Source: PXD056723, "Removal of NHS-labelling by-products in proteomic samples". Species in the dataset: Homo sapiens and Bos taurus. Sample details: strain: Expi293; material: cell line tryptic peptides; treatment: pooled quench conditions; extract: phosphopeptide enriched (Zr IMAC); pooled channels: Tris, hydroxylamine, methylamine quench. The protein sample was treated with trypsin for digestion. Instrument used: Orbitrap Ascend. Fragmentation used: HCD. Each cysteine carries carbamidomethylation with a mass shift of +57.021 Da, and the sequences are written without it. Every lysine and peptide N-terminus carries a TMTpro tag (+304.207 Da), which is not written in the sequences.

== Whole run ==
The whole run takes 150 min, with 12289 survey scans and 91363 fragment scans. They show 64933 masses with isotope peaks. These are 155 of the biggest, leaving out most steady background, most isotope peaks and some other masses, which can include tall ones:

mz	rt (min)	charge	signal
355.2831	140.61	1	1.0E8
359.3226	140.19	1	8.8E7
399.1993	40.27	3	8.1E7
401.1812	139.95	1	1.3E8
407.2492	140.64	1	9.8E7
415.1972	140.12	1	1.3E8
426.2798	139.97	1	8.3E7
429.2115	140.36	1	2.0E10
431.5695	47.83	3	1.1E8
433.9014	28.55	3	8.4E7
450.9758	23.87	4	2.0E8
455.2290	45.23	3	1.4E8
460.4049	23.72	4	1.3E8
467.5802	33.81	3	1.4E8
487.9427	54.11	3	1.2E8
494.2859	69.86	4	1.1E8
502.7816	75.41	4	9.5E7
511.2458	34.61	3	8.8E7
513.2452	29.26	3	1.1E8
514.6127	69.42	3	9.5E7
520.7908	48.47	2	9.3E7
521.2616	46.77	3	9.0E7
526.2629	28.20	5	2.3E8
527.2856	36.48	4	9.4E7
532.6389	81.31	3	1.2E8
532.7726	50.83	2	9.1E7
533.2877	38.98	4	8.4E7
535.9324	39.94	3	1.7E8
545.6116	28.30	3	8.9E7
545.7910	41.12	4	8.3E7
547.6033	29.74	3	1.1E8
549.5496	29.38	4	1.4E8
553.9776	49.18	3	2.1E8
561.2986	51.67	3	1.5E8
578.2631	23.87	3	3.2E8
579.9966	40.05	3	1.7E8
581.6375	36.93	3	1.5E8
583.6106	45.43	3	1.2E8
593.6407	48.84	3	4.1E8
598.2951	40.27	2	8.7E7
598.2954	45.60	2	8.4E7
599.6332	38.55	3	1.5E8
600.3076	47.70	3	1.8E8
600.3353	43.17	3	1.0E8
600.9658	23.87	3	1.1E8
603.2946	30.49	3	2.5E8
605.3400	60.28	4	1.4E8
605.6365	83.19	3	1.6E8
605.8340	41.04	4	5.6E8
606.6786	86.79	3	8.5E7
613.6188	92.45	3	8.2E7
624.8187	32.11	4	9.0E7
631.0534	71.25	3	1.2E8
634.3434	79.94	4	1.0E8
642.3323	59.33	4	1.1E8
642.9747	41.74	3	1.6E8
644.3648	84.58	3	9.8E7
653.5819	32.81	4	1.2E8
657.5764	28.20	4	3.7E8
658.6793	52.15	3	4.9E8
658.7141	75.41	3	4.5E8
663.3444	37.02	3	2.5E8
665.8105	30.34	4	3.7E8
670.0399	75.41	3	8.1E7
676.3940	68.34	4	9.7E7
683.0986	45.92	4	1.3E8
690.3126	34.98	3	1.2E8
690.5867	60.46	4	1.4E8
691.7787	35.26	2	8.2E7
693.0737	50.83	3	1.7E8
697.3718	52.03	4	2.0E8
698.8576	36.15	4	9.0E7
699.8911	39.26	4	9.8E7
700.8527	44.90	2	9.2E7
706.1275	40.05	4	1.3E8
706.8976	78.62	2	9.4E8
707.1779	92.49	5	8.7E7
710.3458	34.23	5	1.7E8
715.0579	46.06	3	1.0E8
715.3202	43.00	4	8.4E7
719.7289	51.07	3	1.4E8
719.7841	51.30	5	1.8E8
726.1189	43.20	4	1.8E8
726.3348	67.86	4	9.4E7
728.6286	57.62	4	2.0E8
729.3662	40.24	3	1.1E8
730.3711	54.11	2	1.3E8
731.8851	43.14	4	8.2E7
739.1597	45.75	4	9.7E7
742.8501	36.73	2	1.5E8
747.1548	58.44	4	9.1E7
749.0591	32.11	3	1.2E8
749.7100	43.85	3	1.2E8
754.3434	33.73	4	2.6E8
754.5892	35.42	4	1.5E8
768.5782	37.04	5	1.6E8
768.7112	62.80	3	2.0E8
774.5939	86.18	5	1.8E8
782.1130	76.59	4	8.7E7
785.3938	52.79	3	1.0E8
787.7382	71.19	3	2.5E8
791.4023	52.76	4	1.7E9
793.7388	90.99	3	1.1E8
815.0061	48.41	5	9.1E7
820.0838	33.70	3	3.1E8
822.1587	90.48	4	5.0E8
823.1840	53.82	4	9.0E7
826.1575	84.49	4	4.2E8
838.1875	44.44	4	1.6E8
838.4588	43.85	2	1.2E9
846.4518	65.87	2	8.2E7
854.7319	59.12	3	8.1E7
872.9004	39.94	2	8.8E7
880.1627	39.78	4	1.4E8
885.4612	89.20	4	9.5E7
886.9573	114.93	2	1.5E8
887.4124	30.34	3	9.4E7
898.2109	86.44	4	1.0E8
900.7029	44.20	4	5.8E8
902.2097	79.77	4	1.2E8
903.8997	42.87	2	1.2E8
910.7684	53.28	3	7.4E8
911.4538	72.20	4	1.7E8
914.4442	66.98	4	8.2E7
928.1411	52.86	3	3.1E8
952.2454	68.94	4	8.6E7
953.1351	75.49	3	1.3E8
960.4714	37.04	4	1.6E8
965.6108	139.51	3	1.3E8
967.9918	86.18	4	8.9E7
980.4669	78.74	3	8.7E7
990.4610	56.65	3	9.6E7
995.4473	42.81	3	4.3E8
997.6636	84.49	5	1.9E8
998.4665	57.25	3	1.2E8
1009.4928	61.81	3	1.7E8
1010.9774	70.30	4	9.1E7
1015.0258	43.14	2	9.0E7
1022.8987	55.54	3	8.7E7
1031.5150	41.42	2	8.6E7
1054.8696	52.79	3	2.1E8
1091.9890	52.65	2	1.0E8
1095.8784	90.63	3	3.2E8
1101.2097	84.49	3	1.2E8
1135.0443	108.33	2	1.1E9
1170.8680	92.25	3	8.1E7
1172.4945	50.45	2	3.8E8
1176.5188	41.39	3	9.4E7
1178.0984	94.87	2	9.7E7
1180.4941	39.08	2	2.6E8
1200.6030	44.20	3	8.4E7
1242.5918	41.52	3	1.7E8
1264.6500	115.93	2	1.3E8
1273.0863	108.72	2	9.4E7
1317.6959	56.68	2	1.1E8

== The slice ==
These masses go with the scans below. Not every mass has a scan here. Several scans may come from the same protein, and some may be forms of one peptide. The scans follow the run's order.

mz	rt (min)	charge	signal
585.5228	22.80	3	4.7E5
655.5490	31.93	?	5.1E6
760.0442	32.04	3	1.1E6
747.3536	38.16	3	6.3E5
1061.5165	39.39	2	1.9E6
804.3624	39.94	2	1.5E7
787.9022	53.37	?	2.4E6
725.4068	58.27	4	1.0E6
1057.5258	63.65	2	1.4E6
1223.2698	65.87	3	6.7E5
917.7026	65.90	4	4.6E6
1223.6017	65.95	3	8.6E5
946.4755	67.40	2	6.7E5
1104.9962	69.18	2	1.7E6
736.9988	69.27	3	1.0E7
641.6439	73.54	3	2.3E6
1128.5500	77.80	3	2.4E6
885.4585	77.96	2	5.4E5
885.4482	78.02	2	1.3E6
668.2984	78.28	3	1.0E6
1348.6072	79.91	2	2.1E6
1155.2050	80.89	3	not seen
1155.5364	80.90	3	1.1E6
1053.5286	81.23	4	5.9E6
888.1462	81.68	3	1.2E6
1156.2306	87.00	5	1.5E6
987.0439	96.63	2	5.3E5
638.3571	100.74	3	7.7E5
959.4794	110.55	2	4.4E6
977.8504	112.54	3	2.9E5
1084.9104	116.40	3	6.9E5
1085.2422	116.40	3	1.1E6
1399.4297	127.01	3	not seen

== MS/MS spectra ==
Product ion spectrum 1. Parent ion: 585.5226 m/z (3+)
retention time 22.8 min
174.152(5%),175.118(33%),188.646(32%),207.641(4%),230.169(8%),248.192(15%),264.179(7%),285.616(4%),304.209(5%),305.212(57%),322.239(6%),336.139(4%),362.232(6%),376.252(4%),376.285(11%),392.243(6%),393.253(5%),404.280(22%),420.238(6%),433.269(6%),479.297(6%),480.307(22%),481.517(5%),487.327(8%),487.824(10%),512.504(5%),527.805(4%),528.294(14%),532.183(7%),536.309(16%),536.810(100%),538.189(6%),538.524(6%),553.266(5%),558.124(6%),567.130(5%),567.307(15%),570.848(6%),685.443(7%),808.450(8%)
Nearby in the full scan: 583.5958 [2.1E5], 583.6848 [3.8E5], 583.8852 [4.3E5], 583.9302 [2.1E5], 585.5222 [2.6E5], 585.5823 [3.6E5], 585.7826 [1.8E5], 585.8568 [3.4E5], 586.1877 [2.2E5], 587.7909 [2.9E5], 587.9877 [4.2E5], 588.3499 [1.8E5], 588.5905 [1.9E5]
Peptide: no reliable match

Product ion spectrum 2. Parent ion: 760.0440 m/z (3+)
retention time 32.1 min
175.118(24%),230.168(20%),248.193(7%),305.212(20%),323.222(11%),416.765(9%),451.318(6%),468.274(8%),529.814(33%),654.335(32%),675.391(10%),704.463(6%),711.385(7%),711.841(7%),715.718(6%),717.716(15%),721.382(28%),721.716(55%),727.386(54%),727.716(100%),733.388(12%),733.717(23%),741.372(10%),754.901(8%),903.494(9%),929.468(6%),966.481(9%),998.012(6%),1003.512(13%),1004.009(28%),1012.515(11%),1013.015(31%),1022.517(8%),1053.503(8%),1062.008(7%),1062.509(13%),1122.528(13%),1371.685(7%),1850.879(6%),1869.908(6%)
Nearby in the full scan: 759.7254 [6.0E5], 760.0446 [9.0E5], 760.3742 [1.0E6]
Peptide: YADSPGASS[+79.9663]PEQPKR
Conf.: highly likely
From: ETS-related transcription factor Elf-1 (ELF1, P32519)
Identified fragments:
727.716: p-H3PO4³⁺ M+1
727.386: p-H3PO4³⁺
529.814: y6²⁺
654.335: b3
1004.009: b14-H3PO4²⁺ M+1
175.118: y1
305.212: cleaved tag
1122.528: b9-H3PO4
1003.512: b14-H3PO4²⁺
741.372: b4
416.765: y4²⁺
966.481: b7
468.274: b1
1053.503: b8
711.841: y10-H2O²⁺
704.463: y3

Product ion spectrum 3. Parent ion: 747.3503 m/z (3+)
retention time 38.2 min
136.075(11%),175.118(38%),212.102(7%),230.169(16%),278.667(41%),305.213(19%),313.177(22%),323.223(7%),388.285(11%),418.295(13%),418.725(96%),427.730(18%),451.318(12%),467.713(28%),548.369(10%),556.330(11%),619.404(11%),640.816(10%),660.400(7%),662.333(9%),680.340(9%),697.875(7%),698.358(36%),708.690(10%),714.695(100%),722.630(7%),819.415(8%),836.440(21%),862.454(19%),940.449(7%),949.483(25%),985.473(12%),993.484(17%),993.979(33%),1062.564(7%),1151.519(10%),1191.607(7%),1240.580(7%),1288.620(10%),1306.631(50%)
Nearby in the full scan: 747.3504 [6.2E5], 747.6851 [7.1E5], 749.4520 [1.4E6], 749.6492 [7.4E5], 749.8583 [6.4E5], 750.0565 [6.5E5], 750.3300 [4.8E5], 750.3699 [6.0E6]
Peptide: LNQSDSIEDPNS[+79.9663]PAGRR
Conf.: almost certain
From: Protein Hook homolog 3 (HOOK3, Q86VS8)
Identified fragments:
714.695: p-H3PO4³⁺
418.725: y8-H3PO4²⁺
1306.631: b9
278.667: y5²⁺
175.118: y1
467.713: y8²⁺
949.483: b6
313.177: y6-H3PO4²⁺
836.440: y8-H3PO4
305.213: cleaved tag
862.454: b5
418.295: b1
556.330: y5
640.816: y12-H3PO4²⁺
1288.620: b9-H2O
1062.564: b7
1191.607: b8
212.102: int. PN
660.400: b3

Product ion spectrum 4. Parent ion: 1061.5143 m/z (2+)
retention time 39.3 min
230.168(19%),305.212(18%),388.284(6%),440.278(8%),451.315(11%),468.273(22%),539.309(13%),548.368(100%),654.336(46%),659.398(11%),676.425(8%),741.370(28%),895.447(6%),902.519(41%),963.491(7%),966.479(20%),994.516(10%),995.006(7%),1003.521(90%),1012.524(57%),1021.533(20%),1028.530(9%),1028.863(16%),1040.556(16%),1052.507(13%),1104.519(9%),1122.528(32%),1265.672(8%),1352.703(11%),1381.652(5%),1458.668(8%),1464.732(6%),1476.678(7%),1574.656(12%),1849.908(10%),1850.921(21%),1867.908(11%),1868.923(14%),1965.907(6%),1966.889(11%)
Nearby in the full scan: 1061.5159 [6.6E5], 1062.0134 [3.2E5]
Relative to scan 2, this peptide measures about 156.10 Da lighter. The peaks in common include scan 2's b1, b3, b4 and b7. Moved by the same mass: scan 2's y3 to 548.368 (y2 here).
Peptide: YADSPGASS[+79.9663]PEQPK
Conf.: highly likely
Lower-ranked matches: YADSPGAS[+79.9663]SPEQPK - less likely
Same sequence; the site is what is uncertain.
From: ETS-related transcription factor Elf-1 (ELF1, P32519)
Identified fragments (best match):
548.368: y2
1012.524: p-H3PO4²⁺
654.336: b3
902.519: y5
1122.528: b9-H3PO4
741.370: b4
468.273: b1
966.479: b7
305.212: cleaved tag
539.309: b2
1052.507: p-H2O²⁺
1574.656: b12
659.398: y3-NH3
451.315: y1
676.425: y3
440.278: a1
1476.678: b12-H3PO4
895.447: b6
1381.652: y10

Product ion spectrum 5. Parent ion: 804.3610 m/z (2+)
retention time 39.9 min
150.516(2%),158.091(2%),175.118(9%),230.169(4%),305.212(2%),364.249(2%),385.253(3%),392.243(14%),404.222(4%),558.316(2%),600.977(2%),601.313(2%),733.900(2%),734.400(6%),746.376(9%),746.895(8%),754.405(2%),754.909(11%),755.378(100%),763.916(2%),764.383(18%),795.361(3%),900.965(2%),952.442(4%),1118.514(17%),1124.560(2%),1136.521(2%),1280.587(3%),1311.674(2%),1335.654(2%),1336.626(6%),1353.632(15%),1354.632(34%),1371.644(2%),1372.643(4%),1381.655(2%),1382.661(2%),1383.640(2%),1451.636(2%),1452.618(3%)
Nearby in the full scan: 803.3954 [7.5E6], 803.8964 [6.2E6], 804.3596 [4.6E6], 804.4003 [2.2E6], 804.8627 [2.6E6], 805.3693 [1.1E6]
Peptide: SPS[+79.9663]FGGASEASAR
Conf.: more likely than not
Lower-ranked matches: S[+79.9663]PSFGGASEASAR - less likely
Same sequence; the site is what is uncertain.
From: Trafficking protein particle complex subunit 12 (TRAPPC12, Q8WVT3)
Identified fragments (best match):
755.378: p-H3PO4²⁺
1118.514: y12-H3PO4
392.243: b1
175.118: y1
952.442: y10
404.222: y4
795.361: p-H2O²⁺
558.316: b3-H3PO4
1335.654: b12-H3PO4
305.212: cleaved tag
364.249: a1
158.091: y1-NH3

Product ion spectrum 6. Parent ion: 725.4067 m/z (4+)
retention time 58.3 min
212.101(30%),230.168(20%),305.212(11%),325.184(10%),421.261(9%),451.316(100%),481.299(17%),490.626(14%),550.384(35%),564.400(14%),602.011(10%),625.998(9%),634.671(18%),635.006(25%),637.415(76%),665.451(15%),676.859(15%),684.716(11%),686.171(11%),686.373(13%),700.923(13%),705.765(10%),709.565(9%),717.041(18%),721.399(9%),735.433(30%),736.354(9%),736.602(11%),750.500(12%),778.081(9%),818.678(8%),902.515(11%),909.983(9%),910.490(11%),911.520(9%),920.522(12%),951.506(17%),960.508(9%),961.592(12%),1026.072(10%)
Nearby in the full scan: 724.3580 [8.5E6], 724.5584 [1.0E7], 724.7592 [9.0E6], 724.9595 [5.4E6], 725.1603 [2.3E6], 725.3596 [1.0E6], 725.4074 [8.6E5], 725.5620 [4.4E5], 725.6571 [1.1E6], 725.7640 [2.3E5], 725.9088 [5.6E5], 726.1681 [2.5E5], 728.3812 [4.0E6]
Peptide: TKPPRPDS[+79.9663]PATTPNISVK
Conf.: highly likely
From: ETS-related transcription factor Elf-1 (ELF1, P32519)
Identified fragments:
451.316: y1
637.415: y3
550.384: y2
735.433: b8-H3PO4²⁺
212.101: int. PN
717.041: b14³⁺
481.299: y6²⁺
700.923: b7²⁺
961.592: y6
920.522: b12-H3PO4²⁺
750.500: y4
305.212: cleaved tag
910.490: b11-H2O²⁺ M+1
1026.072: b14-H3PO4²⁺
325.184: int. PNI
909.983: b11-H2O²⁺
960.508: b12-H2O²⁺

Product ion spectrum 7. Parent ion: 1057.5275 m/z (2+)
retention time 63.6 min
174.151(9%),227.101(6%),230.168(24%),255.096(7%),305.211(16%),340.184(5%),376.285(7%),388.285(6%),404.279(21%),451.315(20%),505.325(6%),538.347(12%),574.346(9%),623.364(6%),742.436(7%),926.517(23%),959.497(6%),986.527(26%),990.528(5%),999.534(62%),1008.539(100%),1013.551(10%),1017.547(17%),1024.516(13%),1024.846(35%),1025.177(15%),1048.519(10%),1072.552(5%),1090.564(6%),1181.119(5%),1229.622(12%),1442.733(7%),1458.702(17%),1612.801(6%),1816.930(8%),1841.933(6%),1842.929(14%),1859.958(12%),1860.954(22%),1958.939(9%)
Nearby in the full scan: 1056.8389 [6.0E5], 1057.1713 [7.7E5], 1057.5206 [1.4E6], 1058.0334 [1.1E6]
Peptide: VTS[+79.9663]GGVSESPSGFSK
Conf.: almost certain
From: Serine/threonine-protein kinase Chk1 (CHEK1, O14757)
Identified fragments:
1008.539: p-H3PO4²⁺
926.517: y6
404.279: b1
451.315: y1
305.211: cleaved tag
1229.622: y9
538.347: y2
1048.519: p-H2O²⁺
1013.551: y7
574.346: b3-H3PO4
1442.733: y12
742.436: y4
376.285: a1
505.325: b2
1090.564: b9-H3PO4
1612.801: y14-H3PO4

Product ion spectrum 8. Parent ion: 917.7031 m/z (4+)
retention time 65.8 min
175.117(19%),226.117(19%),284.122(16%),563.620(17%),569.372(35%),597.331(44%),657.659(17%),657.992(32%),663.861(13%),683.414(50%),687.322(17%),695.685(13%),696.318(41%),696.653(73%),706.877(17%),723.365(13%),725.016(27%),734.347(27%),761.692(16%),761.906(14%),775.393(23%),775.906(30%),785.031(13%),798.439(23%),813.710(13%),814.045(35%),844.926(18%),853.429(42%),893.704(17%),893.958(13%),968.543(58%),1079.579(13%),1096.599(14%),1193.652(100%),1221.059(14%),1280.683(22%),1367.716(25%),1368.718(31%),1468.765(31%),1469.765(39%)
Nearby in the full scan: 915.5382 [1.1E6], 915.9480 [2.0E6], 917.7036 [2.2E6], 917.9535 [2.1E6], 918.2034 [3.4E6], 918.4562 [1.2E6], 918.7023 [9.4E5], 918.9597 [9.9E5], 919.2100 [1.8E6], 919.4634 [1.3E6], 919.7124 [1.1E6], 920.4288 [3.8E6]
Peptide: QRQPPGTQQSHSS[+79.9663]PGEITSSPQGLDNPALLR
Conf.: more likely than not
Lower-ranked matches: QRQPPGTQQSHS[+79.9663]SPGEITSSPQGLDNPALLR - less likely
Same sequence; the site is what is uncertain.
From: Protein DDI1 homolog 2 (DDI2, Q5TDH0)
Identified fragments (best match):
1193.652: y11
696.653: b16³⁺ M+1
968.543: b6
683.414: y6
597.331: y11²⁺
853.429: b13-H3PO4²⁺
696.318: b16³⁺
1469.765: y14 M+1
569.372: y5
1468.765: y14
1368.718: y13 M+1
1367.716: y13
798.439: y7
1280.683: y12
175.117: y1
226.117: int. QP
706.877: b10²⁺
284.122: int. PGE
1096.599: y10
1079.579: y10-NH3

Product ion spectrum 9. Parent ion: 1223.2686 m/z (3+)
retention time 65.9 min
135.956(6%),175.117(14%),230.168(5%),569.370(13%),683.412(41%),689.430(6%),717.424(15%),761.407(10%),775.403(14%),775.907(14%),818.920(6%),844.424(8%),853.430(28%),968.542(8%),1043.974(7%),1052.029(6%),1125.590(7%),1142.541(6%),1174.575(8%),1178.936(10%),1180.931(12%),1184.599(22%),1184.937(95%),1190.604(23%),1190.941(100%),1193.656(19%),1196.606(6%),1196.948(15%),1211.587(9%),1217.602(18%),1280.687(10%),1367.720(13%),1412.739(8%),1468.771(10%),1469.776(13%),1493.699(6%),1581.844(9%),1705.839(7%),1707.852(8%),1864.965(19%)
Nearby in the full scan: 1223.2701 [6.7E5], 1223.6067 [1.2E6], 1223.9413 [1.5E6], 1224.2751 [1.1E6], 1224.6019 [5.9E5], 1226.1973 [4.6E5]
Peptide: QRQPPGTQQSHSS[+79.9663]PGEITSSPQGLDNPALLR
Conf.: highly likely
From: Protein DDI1 homolog 2 (DDI2, Q5TDH0)
Identified fragments:
683.412: y6
853.430: b13-H3PO4²⁺
1190.604: p-H3PO4³⁺
1864.965: y18
1193.656: y11
1217.602: p-NH3³⁺
717.424: b3
775.907: b11²⁺ M+1
175.117: y1
775.403: b11²⁺
1469.776: y14 M+1
569.370: y5
1367.720: y13
1468.771: y14
1280.687: y12
1581.844: y15
968.542: b6
1412.739: b10
1043.974: b16²⁺
1705.839: b13-H3PO4
689.430: a3
818.920: b12²⁺

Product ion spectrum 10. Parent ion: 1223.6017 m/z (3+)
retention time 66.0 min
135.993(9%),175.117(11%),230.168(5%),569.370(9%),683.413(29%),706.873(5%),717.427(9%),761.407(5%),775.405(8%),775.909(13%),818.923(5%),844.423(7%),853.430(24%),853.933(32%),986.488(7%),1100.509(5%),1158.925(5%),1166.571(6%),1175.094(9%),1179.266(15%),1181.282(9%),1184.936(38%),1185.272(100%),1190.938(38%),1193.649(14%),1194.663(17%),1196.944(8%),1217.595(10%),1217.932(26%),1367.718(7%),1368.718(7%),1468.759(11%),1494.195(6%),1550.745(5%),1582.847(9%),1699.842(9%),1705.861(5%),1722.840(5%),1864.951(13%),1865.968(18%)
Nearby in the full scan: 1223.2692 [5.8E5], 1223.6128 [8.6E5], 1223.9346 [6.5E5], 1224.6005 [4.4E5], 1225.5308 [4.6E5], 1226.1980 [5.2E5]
Peptide: QRQPPGTQQSHSS[+79.9663]PGEITSSPQGLDNPALLR at M+1
Conf.: highly likely
From: Protein DDI1 homolog 2 (DDI2, Q5TDH0)
Identified fragments:
853.933: b13-H3PO4²⁺ M+1
683.413: y6
1217.932: p-NH3³⁺ M+1
853.430: b13-H3PO4²⁺
1865.968: y18 M+1
1193.649: y11
775.909: b11²⁺ M+1
1864.951: y18
175.117: y1
1468.759: y14
1217.595: p-NH3³⁺
569.370: y5
717.427: b3
775.405: b11²⁺
1368.718: y13 M+1
1367.718: y13
818.923: b12²⁺
706.873: b10²⁺
1705.861: b13-H3PO4
1100.509: b17²⁺

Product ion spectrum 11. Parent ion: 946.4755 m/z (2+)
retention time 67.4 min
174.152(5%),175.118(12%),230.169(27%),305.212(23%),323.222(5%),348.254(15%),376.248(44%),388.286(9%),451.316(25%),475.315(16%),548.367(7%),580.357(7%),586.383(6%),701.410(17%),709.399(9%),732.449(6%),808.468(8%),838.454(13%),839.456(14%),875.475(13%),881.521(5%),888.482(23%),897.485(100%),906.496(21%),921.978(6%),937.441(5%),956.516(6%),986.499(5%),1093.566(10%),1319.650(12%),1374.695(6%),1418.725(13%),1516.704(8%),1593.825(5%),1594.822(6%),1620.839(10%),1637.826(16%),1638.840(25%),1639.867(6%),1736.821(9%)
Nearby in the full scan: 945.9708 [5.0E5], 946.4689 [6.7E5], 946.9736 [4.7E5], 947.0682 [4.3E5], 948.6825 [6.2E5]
Peptide: APIDTS[+79.9663]DVEEK
Conf.: more likely than not
Lower-ranked matches: APIDT[+79.9663]SDVEEK - less likely
Same sequence; the site is what is uncertain.
From: Exosome complex component RRP45 (EXOSC9, Q06265)
Identified fragments (best match):
897.485: p-H3PO4²⁺
376.248: b1
451.316: y1
305.212: cleaved tag
701.410: b4
348.254: a1
1418.725: y10-H3PO4
1093.566: y7-H3PO4
709.399: y3
808.468: y4
1516.704: y10
580.357: y2
586.383: b3
986.499: b7-H3PO4

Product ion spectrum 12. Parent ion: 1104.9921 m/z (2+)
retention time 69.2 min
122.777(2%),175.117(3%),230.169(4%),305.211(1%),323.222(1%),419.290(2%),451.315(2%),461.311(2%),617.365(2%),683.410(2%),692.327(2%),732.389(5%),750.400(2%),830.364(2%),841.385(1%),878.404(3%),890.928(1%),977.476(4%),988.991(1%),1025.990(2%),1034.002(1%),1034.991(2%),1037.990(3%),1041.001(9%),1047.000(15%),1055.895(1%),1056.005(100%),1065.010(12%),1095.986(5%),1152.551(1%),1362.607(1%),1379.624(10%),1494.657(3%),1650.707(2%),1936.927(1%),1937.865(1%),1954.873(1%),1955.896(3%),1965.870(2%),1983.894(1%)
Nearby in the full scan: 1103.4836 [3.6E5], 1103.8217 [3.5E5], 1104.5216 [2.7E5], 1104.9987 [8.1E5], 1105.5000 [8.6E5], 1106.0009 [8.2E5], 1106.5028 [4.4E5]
Peptide: RS[+79.9663]SDSWEVWGSASTNR
Conf.: about even
Lower-ranked matches: RSS[+79.9663]DSWEVWGSASTNR - less likely
Same sequence; the site is what is uncertain.
From: ADP-ribosylation factor GTPase-activating protein 1 (ARFGAP1, Q8N6T3)
Identified fragments (best match):
1056.005: p-H3PO4²⁺
1379.624: y12
732.389: b4-H3PO4
1095.986: p-H2O²⁺
977.476: y9
175.117: y1
878.404: y8
1494.657: y13
461.311: b1
617.365: b3-H3PO4
1650.707: y15-H3PO4
692.327: y7
830.364: b4
305.211: cleaved tag
1362.607: y12-NH3

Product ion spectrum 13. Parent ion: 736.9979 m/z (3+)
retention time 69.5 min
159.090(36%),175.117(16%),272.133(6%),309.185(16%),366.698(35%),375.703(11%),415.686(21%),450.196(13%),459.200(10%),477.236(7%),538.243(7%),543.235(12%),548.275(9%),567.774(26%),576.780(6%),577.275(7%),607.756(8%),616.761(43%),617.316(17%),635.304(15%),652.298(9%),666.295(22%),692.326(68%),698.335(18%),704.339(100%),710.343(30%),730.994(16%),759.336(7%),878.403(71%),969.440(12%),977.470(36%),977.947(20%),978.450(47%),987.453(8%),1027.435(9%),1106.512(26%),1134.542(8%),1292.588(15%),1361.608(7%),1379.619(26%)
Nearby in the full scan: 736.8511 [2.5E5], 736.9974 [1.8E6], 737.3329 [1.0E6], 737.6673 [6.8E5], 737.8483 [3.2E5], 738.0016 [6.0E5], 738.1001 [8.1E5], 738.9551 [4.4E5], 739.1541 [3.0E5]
Peptide: RSS[+79.9663]DSWEVWGSASTNR
Conf.: about even
Lower-ranked matches: RS[+79.9663]SDSWEVWGSASTNR - about even
Same sequence; the site is what is uncertain.
From: ADP-ribosylation factor GTPase-activating protein 1 (ARFGAP1, Q8N6T3)
Identified fragments (best match):
704.339: p-H3PO4³⁺
878.403: y8
692.326: y7
616.761: b7²⁺
977.470: y9
159.090: imm W
366.698: b4-H3PO4²⁺
710.343: b9-H3PO4²⁺
1106.512: y10
1379.619: y12
567.774: b7-H3PO4²⁺
666.295: b8²⁺
415.686: b4²⁺
730.994: p-H2O³⁺
309.185: b3-H3PO4²⁺
175.117: y1
1292.588: y11
635.304: y6
450.196: b5-H2O²⁺
543.235: b6-H2O²⁺
459.200: b5²⁺
548.275: y5
607.756: b7-H2O²⁺
1134.542: b7-H3PO4
1361.608: y12-H2O
759.336: b9²⁺
477.236: y4
272.133: y2-NH3

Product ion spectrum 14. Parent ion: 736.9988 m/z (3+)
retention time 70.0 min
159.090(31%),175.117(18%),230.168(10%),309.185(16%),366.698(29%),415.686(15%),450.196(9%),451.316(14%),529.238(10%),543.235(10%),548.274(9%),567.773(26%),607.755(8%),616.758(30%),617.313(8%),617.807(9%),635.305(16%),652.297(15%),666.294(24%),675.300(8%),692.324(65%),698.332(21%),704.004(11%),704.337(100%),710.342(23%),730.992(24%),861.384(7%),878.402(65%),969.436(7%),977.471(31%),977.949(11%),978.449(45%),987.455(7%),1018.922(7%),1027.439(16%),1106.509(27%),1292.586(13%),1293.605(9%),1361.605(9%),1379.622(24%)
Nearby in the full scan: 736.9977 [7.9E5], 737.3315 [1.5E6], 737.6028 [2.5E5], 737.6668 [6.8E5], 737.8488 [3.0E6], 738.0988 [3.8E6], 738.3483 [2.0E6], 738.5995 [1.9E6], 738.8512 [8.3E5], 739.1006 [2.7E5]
Peptide: RSS[+79.9663]DSWEVWGSASTNR
Conf.: about even
Lower-ranked matches: RS[+79.9663]SDSWEVWGSASTNR - about even
Same sequence; the site is what is uncertain.
From: ADP-ribosylation factor GTPase-activating protein 1 (ARFGAP1, Q8N6T3)
Identified fragments (best match):
704.337: p-H3PO4³⁺
878.402: y8
692.324: y7
977.471: y9
159.090: imm W
616.758: b7²⁺
366.698: b4-H3PO4²⁺
1106.509: y10
567.773: b7-H3PO4²⁺
666.294: b8²⁺
730.992: p-H2O³⁺
1379.622: y12
710.342: b9-H3PO4²⁺
175.117: y1
635.305: y6
309.185: b3-H3PO4²⁺
415.686: b4²⁺
1292.586: y11
543.235: b6-H2O²⁺
450.196: b5-H2O²⁺
1361.605: y12-H2O
548.274: y5
607.755: b7-H2O²⁺
617.313: b8-H3PO4²⁺
675.300: y7-NH3
861.384: y8-NH3

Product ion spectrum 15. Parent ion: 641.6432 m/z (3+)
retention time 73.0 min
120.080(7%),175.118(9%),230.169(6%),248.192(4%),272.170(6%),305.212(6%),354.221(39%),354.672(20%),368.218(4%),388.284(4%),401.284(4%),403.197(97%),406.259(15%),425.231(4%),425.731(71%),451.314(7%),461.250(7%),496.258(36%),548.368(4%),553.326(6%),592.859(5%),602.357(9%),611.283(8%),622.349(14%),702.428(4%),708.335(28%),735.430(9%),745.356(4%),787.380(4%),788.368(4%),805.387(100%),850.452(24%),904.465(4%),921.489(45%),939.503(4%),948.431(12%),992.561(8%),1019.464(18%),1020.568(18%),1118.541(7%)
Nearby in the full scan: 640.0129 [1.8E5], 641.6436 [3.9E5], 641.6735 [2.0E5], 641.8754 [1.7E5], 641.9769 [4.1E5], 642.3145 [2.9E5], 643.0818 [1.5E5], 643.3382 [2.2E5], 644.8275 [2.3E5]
Peptide: TFS[+79.9663]LDAVPPDHSPR
Conf.: almost certain
From: Rhotekin (RTKN, Q9BST9)
Identified fragments:
805.387: y7
403.197: y7²⁺
921.489: b6-H3PO4
496.258: y4
708.335: y6
850.452: b5-H3PO4
354.672: y6²⁺
1019.464: b6
1020.568: b7-H3PO4
406.259: b1
622.349: b3-H3PO4
948.431: b5
735.430: b4-H3PO4
175.118: y1
611.283: y5
1118.541: b7
120.080: imm F
305.212: cleaved tag
272.170: y2
553.326: b2
788.368: y7-NH3
787.380: y7-H2O

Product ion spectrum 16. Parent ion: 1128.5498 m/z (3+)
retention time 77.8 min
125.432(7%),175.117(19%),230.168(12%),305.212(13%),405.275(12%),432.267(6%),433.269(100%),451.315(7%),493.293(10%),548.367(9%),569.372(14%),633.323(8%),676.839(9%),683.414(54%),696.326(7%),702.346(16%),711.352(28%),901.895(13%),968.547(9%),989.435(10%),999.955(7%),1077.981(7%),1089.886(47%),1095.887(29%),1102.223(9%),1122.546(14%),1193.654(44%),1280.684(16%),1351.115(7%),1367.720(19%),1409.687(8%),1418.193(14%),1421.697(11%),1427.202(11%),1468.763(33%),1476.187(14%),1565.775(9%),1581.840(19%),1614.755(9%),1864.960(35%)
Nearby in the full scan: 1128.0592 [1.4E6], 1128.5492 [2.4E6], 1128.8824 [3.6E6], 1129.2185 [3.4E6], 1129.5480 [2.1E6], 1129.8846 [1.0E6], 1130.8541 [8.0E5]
Against scan 9, the neutral mass is about 284.16 Da lighter. Recurring here: scan 9's y5, y6, y11, y12, y13, y14, y15 and y18. Moved by the same mass, divided by the ion's charge: that scan's b3 to 433.269 (b1 here), b11²⁺ to 633.323 (b9²⁺ here), b12²⁺ to 676.839 (b10²⁺ here), b16²⁺ to 901.895 (b14²⁺ here).
Peptide: QPPGTQQSHSS[+79.9663]PGEITSSPQGLDNPALLR
Conf.: highly likely
From: Protein DDI1 homolog 2 (DDI2, Q5TDH0)
Identified fragments:
433.269: b1
683.414: y6
1193.654: y11
1864.960: y18
1468.763: y14
1095.887: p-H3PO4³⁺
711.352: b11-H3PO4²⁺
1367.720: y13
175.117: y1
1581.840: y15
1280.684: y12
1122.546: p-H2O³⁺
1476.187: y28²⁺
569.372: y5
305.212: cleaved tag
901.895: b14²⁺
405.275: a1
1421.697: b11-H3PO4
1427.202: y28-H3PO4²⁺
968.547: y9
676.839: b10²⁺
633.323: b9²⁺
999.955: b16-H2O²⁺
1351.115: b23²⁺

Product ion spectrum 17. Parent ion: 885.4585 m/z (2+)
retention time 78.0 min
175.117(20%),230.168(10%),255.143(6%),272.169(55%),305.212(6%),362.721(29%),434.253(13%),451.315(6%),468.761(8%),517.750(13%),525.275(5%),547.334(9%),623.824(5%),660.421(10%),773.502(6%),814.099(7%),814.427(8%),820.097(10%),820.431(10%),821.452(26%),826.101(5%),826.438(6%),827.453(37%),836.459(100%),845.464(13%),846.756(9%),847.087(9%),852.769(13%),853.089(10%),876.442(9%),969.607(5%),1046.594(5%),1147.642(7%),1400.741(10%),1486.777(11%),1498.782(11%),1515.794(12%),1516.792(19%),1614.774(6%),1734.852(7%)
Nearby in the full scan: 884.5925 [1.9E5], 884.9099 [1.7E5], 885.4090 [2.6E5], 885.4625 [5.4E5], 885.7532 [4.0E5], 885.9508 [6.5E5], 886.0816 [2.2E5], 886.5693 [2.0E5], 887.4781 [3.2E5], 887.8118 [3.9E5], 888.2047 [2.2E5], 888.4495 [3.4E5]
Peptide: ELILGSETPSS[+79.9663]PR
Conf.: highly likely
Lower-ranked matches: ELILGSETPS[+79.9663]SPR - less likely
Same sequence; the site is what is uncertain.
From: Adrenocortical dysplasia protein homolog (ACD, Q96AP0)
Identified fragments (best match):
836.459: p-H3PO4²⁺
272.169: y2
175.117: y1
434.253: b1
660.421: b3
1400.741: b11-H3PO4
876.442: p-H2O²⁺
547.334: b2
1147.642: b8
255.143: y2-NH3
773.502: b4
305.212: cleaved tag
1046.594: b7
525.275: y5-H3PO4

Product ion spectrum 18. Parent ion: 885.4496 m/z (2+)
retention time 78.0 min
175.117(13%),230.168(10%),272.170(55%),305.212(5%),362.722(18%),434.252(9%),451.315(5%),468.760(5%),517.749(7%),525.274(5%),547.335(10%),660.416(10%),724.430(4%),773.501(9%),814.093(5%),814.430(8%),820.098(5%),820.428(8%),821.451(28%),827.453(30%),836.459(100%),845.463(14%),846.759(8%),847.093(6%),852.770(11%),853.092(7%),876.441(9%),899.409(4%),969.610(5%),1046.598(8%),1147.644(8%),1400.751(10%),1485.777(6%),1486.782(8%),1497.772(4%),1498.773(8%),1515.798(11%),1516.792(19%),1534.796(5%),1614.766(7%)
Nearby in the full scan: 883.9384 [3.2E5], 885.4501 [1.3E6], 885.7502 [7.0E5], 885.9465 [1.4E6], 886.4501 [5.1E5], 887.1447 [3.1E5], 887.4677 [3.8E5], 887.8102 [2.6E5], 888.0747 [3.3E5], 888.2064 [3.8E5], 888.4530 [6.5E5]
Same precursor as scan 17 and at about the same time. The peaks in common include scan 17's b1, b2, b3, b4, b7, b8, y1 and y2.
Peptide: ELILGSETPSS[+79.9663]PR
Conf.: highly likely
Lower-ranked matches: ELILGSETPS[+79.9663]SPR - less likely
Same sequence; the site is what is uncertain.
From: Adrenocortical dysplasia protein homolog (ACD, Q96AP0)
Identified fragments (best match):
836.459: p-H3PO4²⁺
272.170: y2
175.117: y1
547.335: b2
660.416: b3
1400.751: b11-H3PO4
876.441: p-H2O²⁺
434.252: b1
773.501: b4
1147.644: b8
1046.598: b7
525.274: y5-H3PO4
305.212: cleaved tag
899.409: y9-H3PO4

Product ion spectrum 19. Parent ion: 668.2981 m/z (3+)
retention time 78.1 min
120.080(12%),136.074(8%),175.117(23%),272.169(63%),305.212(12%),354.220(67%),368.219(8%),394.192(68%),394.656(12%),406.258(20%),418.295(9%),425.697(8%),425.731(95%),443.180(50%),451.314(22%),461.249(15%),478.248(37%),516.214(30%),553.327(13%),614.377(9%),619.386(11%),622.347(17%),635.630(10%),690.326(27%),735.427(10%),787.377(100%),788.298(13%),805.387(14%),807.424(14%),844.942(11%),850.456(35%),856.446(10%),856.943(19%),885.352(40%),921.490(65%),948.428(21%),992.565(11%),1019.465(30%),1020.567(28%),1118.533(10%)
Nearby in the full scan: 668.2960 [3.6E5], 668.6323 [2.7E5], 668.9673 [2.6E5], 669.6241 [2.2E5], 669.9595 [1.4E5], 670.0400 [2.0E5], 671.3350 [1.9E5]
Compared with scan 15, this peptide measures about 79.96 Da heavier. Recurring here: that scan's b1, b2, b5, b6, b7, y1 and y2. Shifted by that mass, divided by the ion's charge: scan 15's y6 to 788.298, y6²⁺ to 394.656, y7 to 885.352, y7²⁺ to 443.180.
Peptide: TFS[+79.9663]LDAVPPDHS[+79.9663]PR
Conf.: almost certain
From: Rhotekin (RTKN, Q9BST9)
Identified fragments:
787.377: y7-H3PO4
394.192: y7-H3PO4²⁺
921.490: b6-H3PO4
272.169: y2
443.180: y7²⁺
885.352: y7
478.248: y4-H3PO4
850.456: b5-H3PO4
1019.465: b6
1020.567: b7-H3PO4
690.326: y6-H3PO4
175.117: y1
948.428: b5
406.258: b1
622.347: b3-H3PO4
553.327: b2
788.298: y6
305.212: cleaved tag
120.080: imm F
394.656: y6²⁺
1118.533: b7
635.630: p-H3PO4³⁺
735.427: b4-H3PO4

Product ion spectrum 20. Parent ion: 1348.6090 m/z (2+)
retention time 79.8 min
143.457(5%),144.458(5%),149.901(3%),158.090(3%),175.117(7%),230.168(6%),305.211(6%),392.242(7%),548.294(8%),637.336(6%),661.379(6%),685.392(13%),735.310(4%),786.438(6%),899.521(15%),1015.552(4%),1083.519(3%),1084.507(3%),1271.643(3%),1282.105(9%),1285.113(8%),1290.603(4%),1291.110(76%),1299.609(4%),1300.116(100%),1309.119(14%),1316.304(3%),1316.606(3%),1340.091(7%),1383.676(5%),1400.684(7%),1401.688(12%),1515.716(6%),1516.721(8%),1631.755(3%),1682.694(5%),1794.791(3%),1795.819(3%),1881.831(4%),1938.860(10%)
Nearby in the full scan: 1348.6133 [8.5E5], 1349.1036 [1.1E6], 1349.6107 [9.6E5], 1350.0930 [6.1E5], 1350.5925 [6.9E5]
Peptide: SSS[+79.9663]LGSYDDEQEDLTPAQLTR
Conf.: about even
Lower-ranked matches: SS[+79.9663]SLGSYDDEQEDLTPAQLTR - less likely; SSSLGS[+79.9663]YDDEQEDLTPAQLTR - less likely
Same sequence; the site is what is uncertain.
From: Protein FAM13A (FAM13A, O94988)
Identified fragments (best match):
899.521: y8
685.392: y6
1401.688: y12 M+1
1516.721: y13 M+1
548.294: b3-H3PO4
392.242: b1
1400.684: y12
175.117: y1
1340.091: p-NH3²⁺
1515.716: y13
305.211: cleaved tag
786.438: y7
661.379: b4-H3PO4
1299.609: p-H3PO4²⁺
1083.519: b8-H3PO4
1271.643: y11
158.090: y1-NH3

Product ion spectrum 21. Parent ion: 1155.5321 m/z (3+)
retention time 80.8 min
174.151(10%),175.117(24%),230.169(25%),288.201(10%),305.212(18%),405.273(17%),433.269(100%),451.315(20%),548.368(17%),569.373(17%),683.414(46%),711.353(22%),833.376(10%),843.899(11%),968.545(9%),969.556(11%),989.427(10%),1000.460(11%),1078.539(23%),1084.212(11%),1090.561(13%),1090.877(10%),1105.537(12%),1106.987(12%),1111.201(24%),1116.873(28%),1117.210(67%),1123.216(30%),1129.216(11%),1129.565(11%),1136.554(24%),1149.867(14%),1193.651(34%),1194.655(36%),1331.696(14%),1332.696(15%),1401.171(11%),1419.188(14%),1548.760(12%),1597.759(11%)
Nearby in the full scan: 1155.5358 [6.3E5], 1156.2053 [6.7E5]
Peptide: QPPGTQQSHSS[+79.9663]PGEITSS[+79.9663]PQGLDNPALLR at M+1
Conf.: about even
Lower-ranked matches: QPPGTQQS[+79.9663]HSSPGEITSS[+79.9663]PQGLDNPALLR at M+1 - less likely; QPPGTQQSHS[+79.9663]SPGEITSS[+79.9663]PQGLDNPALLR at M+1 - less likely; QPPGTQQSHSS[+79.9663]PGEITS[+79.9663]SPQGLDNPALLR at M+1 - less likely
Same sequence; the site is what is uncertain.
From: Protein DDI1 homolog 2 (DDI2, Q5TDH0), if the peptide is right
Identified fragments (best match):
433.269: b1
683.414: y6
1194.655: y11 M+1
1193.651: y11
175.117: y1
711.353: b11-H3PO4²⁺
305.212: cleaved tag
405.273: a1
569.373: y5
969.556: y9 M+1
288.201: y2
968.545: y9

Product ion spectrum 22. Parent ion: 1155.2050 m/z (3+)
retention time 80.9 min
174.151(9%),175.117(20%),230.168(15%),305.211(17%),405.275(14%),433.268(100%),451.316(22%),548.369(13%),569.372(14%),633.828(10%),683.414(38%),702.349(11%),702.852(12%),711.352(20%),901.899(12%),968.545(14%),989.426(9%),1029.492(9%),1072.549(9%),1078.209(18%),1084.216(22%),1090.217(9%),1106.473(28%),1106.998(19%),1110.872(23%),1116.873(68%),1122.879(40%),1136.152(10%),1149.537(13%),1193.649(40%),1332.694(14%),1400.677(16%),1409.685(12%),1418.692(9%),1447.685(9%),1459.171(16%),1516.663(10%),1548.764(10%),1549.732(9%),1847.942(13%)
Peptide: QPPGTQQSHSS[+79.9663]PGEITSS[+79.9663]PQGLDNPALLR
Conf.: about even
Lower-ranked matches: QPPGTQQS[+79.9663]HSSPGEITSS[+79.9663]PQGLDNPALLR - less likely; QPPGTQQSHS[+79.9663]SPGEITSS[+79.9663]PQGLDNPALLR - less likely; QPPGT[+79.9663]QQSHSSPGEITSS[+79.9663]PQGLDNPALLR - less likely
Same sequence; the site is what is uncertain.
From: Protein DDI1 homolog 2 (DDI2, Q5TDH0), if the peptide is right
Identified fragments (best match):
433.268: b1
1193.649: y11
683.414: y6
711.352: b11-H3PO4²⁺
175.117: y1
305.211: cleaved tag
569.372: y5
405.275: a1
968.545: y9
1149.537: p-NH3³⁺
901.899: b14²⁺
1447.685: y13

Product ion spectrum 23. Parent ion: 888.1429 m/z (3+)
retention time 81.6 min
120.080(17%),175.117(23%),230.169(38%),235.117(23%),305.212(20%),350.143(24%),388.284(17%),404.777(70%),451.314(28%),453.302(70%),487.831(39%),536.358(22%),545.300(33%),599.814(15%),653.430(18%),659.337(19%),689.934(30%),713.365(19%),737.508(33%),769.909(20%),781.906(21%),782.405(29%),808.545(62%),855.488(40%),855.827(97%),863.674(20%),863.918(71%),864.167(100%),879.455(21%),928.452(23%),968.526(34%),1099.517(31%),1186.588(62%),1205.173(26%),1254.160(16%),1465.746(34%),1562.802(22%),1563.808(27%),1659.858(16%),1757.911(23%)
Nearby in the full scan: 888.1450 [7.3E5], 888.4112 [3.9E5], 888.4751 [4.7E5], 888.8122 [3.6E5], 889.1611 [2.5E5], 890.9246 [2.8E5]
Peptide: KAPPPPIS[+79.9663]PTQLSDVSSPR
Conf.: highly likely
From: Ankycorbin (RAI14, Q9P0K7)
Identified fragments:
855.827: p-H3PO4³⁺ M+1
453.302: b3²⁺
404.777: b2²⁺
808.545: b2
1186.588: y11
855.488: p-H3PO4³⁺
1465.746: y14-H3PO4
545.300: y5
737.508: b1
689.934: b8-H3PO4²⁺
782.405: y15-H3PO4²⁺ M+1
1563.808: y15-H3PO4 M+1
175.117: y1
1562.802: y15-H3PO4
781.906: y15-H3PO4²⁺
305.212: cleaved tag
1659.858: y16-H3PO4

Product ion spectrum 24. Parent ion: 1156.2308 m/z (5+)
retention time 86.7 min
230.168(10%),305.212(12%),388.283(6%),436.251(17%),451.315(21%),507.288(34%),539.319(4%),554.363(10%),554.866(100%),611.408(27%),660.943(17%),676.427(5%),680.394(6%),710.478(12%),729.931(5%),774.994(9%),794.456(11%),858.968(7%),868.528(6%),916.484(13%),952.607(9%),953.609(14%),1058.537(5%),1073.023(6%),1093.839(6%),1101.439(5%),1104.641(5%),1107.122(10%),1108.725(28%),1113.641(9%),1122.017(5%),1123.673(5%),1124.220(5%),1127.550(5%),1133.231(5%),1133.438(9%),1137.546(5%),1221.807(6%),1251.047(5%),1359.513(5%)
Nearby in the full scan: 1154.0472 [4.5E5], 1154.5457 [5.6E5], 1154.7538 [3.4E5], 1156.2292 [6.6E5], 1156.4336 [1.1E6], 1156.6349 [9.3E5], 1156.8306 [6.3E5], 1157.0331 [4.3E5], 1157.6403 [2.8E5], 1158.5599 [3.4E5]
Peptide: unassigned

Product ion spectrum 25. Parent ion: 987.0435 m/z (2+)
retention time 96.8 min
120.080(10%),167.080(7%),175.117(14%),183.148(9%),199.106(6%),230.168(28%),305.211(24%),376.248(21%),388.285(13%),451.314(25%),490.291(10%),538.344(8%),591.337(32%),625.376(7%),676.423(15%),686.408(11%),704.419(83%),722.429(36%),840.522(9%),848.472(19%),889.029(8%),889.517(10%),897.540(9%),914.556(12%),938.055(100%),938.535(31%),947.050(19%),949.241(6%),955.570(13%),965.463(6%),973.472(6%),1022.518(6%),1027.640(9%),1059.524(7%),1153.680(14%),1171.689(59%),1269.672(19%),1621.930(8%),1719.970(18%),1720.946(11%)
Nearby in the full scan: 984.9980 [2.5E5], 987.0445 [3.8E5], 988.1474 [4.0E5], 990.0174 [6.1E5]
Peptide: ANTIPIIGS[+79.9663]PSSK
Conf.: almost certain
From: Protein FAM13A (FAM13A, O94988)
Identified fragments:
938.055: p-H3PO4²⁺
704.419: b4
1171.689: y9-H3PO4
722.429: y4
591.337: b3
451.314: y1
305.211: cleaved tag
376.248: b1
1269.672: y9
848.472: y6-H3PO4
676.423: a4
1153.680: b9-H3PO4
914.556: b6
686.408: b4-H2O
490.291: b2
897.540: b6-NH3
1027.640: b7
538.344: y2
625.376: y3
1059.524: y7

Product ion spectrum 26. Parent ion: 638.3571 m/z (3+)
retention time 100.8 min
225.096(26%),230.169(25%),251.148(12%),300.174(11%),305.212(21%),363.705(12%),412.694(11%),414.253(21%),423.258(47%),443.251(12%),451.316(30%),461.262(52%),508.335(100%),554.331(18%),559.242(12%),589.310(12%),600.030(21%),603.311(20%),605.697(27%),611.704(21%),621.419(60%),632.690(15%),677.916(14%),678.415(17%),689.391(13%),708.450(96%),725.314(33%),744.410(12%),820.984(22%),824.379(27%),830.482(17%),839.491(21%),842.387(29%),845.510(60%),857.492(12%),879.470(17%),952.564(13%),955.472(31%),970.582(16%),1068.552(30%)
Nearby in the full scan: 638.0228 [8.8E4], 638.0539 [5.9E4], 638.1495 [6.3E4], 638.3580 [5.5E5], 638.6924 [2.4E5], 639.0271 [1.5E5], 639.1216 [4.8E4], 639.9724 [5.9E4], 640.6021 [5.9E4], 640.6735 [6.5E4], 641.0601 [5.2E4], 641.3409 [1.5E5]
Peptide: SS[+79.9663]PSVLIHSLGK
Conf.: highly likely
Lower-ranked matches: S[+79.9663]SPSVLIHSLGK - less likely
Same sequence; the site is what is uncertain.
From: Ankycorbin (RAI14, Q9P0K7)
Identified fragments (best match):
508.335: y2
708.450: y4
845.510: y5
621.419: y3
461.262: b2-H3PO4
423.258: y5²⁺
725.314: b4-H2O
955.472: b6
1068.552: b7
451.316: y1
842.387: b5
824.379: b5-H2O
605.697: p-H3PO4³⁺
225.096: int. HS
414.253: y5-H2O²⁺
305.212: cleaved tag
603.311: b8²⁺
678.415: y10²⁺ M+1
970.582: b7-H3PO4
677.916: y10²⁺
744.410: b5-H3PO4
251.148: int. IH
857.492: b6-H3PO4
559.242: b2

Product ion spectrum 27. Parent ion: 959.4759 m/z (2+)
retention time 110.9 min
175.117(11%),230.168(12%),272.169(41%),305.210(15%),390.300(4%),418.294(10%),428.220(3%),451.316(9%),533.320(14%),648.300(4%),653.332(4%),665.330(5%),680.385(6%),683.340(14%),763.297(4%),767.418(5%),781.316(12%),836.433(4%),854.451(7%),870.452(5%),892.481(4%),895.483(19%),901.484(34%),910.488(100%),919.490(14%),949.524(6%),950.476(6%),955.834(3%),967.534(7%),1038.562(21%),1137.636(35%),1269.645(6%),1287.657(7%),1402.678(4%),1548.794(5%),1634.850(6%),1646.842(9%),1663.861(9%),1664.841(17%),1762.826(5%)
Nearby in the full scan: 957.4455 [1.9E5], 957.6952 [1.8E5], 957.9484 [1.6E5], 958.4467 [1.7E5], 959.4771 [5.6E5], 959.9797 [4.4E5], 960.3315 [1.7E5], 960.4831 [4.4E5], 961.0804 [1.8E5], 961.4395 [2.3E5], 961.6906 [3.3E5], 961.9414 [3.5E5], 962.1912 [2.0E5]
Peptide: IDFSSIAVPGTSS[+79.9663]PR
Conf.: highly likely
Lower-ranked matches: IDFSSIAVPGTS[+79.9663]SPR - less likely
Same sequence; the site is what is uncertain.
From: Protein DDI1 homolog 2 (DDI2, Q5TDH0)
Identified fragments (best match):
910.488: p-H3PO4²⁺
272.169: y2
1137.636: b8
1038.562: b7
305.210: cleaved tag
683.340: y7-H3PO4
533.320: b2
781.316: y7
175.117: y1
418.294: b1
967.534: b6
1287.657: y13-H3PO4
854.451: b5
949.524: b6-H2O
950.476: p-H2O²⁺
680.385: b3
767.418: b4
1548.794: b13-H3PO4
1402.678: y14-H3PO4
390.300: a1
836.433: b5-H2O
428.220: y4-H3PO4

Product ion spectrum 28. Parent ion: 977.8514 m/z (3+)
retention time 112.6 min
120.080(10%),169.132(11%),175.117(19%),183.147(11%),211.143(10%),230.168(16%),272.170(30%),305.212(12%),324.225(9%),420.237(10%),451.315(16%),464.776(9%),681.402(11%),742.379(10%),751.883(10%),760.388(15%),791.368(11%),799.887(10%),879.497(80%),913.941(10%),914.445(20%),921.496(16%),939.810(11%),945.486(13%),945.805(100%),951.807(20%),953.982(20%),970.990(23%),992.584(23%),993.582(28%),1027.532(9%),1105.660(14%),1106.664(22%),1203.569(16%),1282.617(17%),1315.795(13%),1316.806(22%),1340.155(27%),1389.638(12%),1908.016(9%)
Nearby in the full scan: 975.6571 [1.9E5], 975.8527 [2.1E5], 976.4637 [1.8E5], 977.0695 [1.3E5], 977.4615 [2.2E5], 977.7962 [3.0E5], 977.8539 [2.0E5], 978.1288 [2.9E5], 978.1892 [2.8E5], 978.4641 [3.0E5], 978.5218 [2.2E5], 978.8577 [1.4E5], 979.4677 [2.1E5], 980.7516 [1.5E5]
Peptide: VRAS[+79.9663]LDSAGGSGSSPILLPTPVVGGPR
Conf.: about even
Lower-ranked matches: VRASLDSAGGSGSS[+79.9663]PILLPTPVVGGPR - less likely
Same sequence; the site is what is uncertain.
From: Rhotekin (RTKN, Q9BST9), if the peptide is right
Identified fragments (best match):
879.497: y9
272.170: y2
993.582: y10 M+1
992.584: y10
914.445: b16²⁺ M+1
175.117: y1
921.496: b17-H3PO4²⁺
1105.660: y11
1315.795: y13
305.212: cleaved tag
681.402: y7
913.941: b16²⁺
464.776: b6-H3PO4²⁺
324.225: int. PIL

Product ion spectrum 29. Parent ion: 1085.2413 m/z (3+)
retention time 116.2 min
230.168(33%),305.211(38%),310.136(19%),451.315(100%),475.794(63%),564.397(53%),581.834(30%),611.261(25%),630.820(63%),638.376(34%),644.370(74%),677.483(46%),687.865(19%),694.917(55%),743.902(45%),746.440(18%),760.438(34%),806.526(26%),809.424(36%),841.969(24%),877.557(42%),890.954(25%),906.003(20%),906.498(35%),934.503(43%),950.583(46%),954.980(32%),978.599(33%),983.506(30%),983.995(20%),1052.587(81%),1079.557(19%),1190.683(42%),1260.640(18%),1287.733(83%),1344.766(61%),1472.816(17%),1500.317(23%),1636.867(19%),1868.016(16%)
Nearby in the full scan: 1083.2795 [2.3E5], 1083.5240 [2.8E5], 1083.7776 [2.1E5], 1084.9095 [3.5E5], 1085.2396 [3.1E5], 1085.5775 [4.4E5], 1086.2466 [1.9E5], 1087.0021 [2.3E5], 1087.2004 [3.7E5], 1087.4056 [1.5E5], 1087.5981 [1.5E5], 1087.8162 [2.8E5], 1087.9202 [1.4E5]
Peptide: GSKS[+79.9663]PDLLMYQGPPDTAEIIK at M+1
Conf.: highly likely
Lower-ranked matches: GS[+79.9663]KSPDLLMYQGPPDTAEIIK at M+1 - less likely
Same sequence; the site is what is uncertain.
From: Alpha-ketoglutarate dehydrogenase component 4 (KGD4, P82909)
Identified fragments (best match):
451.315: y1
1287.733: y9
644.370: y9²⁺
630.820: b6²⁺
475.794: b4-H3PO4²⁺
1344.766: y10
694.917: b8-H3PO4²⁺
564.397: y2
677.483: y3
950.583: b4-H3PO4
743.902: b8²⁺
934.503: b12-H3PO4²⁺
877.557: y5
1190.683: y8
305.211: cleaved tag
809.424: b9²⁺
906.498: b11-H3PO4²⁺ M+1
760.438: b9-H3PO4²⁺
638.376: b7-H3PO4²⁺
978.599: y6
954.980: b11²⁺
581.834: b6-H3PO4²⁺
983.506: b12²⁺
806.526: y4
611.261: int. PPDTAE
890.954: b10²⁺
841.969: b10-H3PO4²⁺
906.003: b11-H3PO4²⁺
310.136: int. PPD
1260.640: b6
1472.816: y11
1868.016: b12-H3PO4

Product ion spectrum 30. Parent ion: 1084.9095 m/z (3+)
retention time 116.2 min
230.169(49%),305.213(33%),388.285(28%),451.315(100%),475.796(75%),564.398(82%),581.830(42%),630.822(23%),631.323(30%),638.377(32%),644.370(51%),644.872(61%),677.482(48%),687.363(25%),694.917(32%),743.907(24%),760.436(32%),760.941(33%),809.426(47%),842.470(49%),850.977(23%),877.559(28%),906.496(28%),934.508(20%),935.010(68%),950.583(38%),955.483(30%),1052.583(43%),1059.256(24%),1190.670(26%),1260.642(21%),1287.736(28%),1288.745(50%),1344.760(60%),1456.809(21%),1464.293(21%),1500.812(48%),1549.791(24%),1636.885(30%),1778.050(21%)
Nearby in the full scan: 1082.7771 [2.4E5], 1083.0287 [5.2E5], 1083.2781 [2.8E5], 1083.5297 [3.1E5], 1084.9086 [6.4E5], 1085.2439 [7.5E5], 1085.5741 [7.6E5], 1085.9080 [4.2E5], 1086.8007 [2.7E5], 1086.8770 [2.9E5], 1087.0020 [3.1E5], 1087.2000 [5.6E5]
Peptide: GSKS[+79.9663]PDLLMYQGPPDTAEIIK
Conf.: highly likely
Lower-ranked matches: GS[+79.9663]KSPDLLMYQGPPDTAEIIK - less likely
Same sequence; the site is what is uncertain.
From: Alpha-ketoglutarate dehydrogenase component 4 (KGD4, P82909)
Identified fragments (best match):
451.315: y1
564.398: y2
475.796: b4-H3PO4²⁺
644.872: y9²⁺ M+1
1344.760: y10
644.370: y9²⁺
677.482: y3
809.426: b9²⁺
581.830: b6-H3PO4²⁺
950.583: b4-H3PO4
305.213: cleaved tag
760.941: b9-H3PO4²⁺ M+1
694.917: b8-H3PO4²⁺
760.436: b9-H3PO4²⁺
638.377: b7-H3PO4²⁺
631.323: b6²⁺ M+1
877.559: y5
1287.736: y9
687.363: b7²⁺
743.907: b8²⁺
630.822: b6²⁺
1260.642: b6
934.508: b12-H3PO4²⁺

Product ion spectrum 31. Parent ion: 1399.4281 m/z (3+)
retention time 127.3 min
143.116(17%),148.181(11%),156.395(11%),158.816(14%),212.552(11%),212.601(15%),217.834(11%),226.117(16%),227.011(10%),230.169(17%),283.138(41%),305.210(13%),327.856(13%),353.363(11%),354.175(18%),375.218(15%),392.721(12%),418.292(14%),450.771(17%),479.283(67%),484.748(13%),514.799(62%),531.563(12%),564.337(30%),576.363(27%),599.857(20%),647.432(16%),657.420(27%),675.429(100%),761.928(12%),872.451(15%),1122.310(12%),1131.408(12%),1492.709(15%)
Peptide: unknown

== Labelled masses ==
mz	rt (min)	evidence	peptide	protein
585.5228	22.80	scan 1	unlabelled	-
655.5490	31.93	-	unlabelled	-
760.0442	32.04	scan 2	YADSPGASS[+79.9663]PEQPKR	ELF1
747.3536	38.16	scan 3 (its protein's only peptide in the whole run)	LNQSDSIEDPNS[+79.9663]PAGRR	HOOK3 (rests on one peptide)
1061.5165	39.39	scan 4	YADSPGASS[+79.9663]PEQPK (site uncertain)	ELF1
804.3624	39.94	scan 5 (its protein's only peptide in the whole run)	SPS[+79.9663]FGGASEASAR (site uncertain)	TRAPPC12 (rests on one peptide)
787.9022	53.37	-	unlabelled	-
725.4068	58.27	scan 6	TKPPRPDS[+79.9663]PATTPNISVK	ELF1
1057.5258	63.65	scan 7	VTS[+79.9663]GGVSESPSGFSK	CHEK1
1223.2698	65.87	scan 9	QRQPPGTQQSHSS[+79.9663]PGEITSSPQGLDNPALLR	DDI2
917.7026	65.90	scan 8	QRQPPGTQQSHSS[+79.9663]PGEITSSPQGLDNPALLR (site uncertain)	DDI2
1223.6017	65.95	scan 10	QRQPPGTQQSHSS[+79.9663]PGEITSSPQGLDNPALLR at M+1	DDI2
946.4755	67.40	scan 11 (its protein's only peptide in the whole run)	APIDTS[+79.9663]DVEEK (site uncertain)	EXOSC9 (rests on one peptide)
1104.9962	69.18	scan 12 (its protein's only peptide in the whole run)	RS[+79.9663]SDSWEVWGSASTNR (site uncertain)	ARFGAP1 (rests on one peptide)
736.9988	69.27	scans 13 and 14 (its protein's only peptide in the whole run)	RSS[+79.9663]DSWEVWGSASTNR (site uncertain)	ARFGAP1 (rests on one peptide)
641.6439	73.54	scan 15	TFS[+79.9663]LDAVPPDHSPR	RTKN
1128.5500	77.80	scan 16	QPPGTQQSHSS[+79.9663]PGEITSSPQGLDNPALLR	DDI2
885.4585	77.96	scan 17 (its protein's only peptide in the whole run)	ELILGSETPSS[+79.9663]PR (site uncertain)	ACD (rests on one peptide)
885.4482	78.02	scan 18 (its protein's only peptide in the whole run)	ELILGSETPSS[+79.9663]PR (site uncertain)	ACD (rests on one peptide)
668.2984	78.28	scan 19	TFS[+79.9663]LDAVPPDHS[+79.9663]PR	RTKN
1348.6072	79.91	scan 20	SSS[+79.9663]LGSYDDEQEDLTPAQLTR (site uncertain)	FAM13A
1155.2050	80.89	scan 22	QPPGTQQSHSS[+79.9663]PGEITSS[+79.9663]PQGLDNPALLR (only a guess)	DDI2, if the peptide is right
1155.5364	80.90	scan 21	QPPGTQQSHSS[+79.9663]PGEITSS[+79.9663]PQGLDNPALLR at M+1 (only a guess)	DDI2, if the peptide is right
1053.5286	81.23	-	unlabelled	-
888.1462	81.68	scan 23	KAPPPPIS[+79.9663]PTQLSDVSSPR	RAI14
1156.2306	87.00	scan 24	unlabelled	-
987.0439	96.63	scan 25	ANTIPIIGS[+79.9663]PSSK	FAM13A
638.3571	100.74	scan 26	SS[+79.9663]PSVLIHSLGK (site uncertain)	RAI14
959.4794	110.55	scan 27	IDFSSIAVPGTSS[+79.9663]PR (site uncertain)	DDI2
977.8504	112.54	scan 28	VRAS[+79.9663]LDSAGGSGSSPILLPTPVVGGPR (uncertain)	RTKN, if the peptide is right
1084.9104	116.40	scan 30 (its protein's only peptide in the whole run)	GSKS[+79.9663]PDLLMYQGPPDTAEIIK (site uncertain)	KGD4 (rests on one peptide)
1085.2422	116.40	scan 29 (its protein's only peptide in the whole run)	GSKS[+79.9663]PDLLMYQGPPDTAEIIK at M+1 (site uncertain)	KGD4 (rests on one peptide)
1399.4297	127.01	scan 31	unlabelled	-

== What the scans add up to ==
- Scans 2, 4 and 6: 3 peptides of ETS-related transcription factor Elf-1 (ELF1, P32519). These scans cover residues 160-174 and 180-197 of its 619 residues.
- Scans 8, 9, 10, 16 and 27: 3 peptides of Protein DDI1 homolog 2 (DDI2, Q5TDH0). These scans cover residues 94-139 of its 399 residues. Scans 21 and 22 may belong here too.
- Scans 20 and 25: 2 peptides of Protein FAM13A (FAM13A, O94988). These scans cover residues 650-670 and 848-860 of its 1023 residues.
- Scans 23 and 26: 2 peptides of Ankycorbin (RAI14, Q9P0K7). These scans cover residues 274-292 and 411-422 of its 980 residues.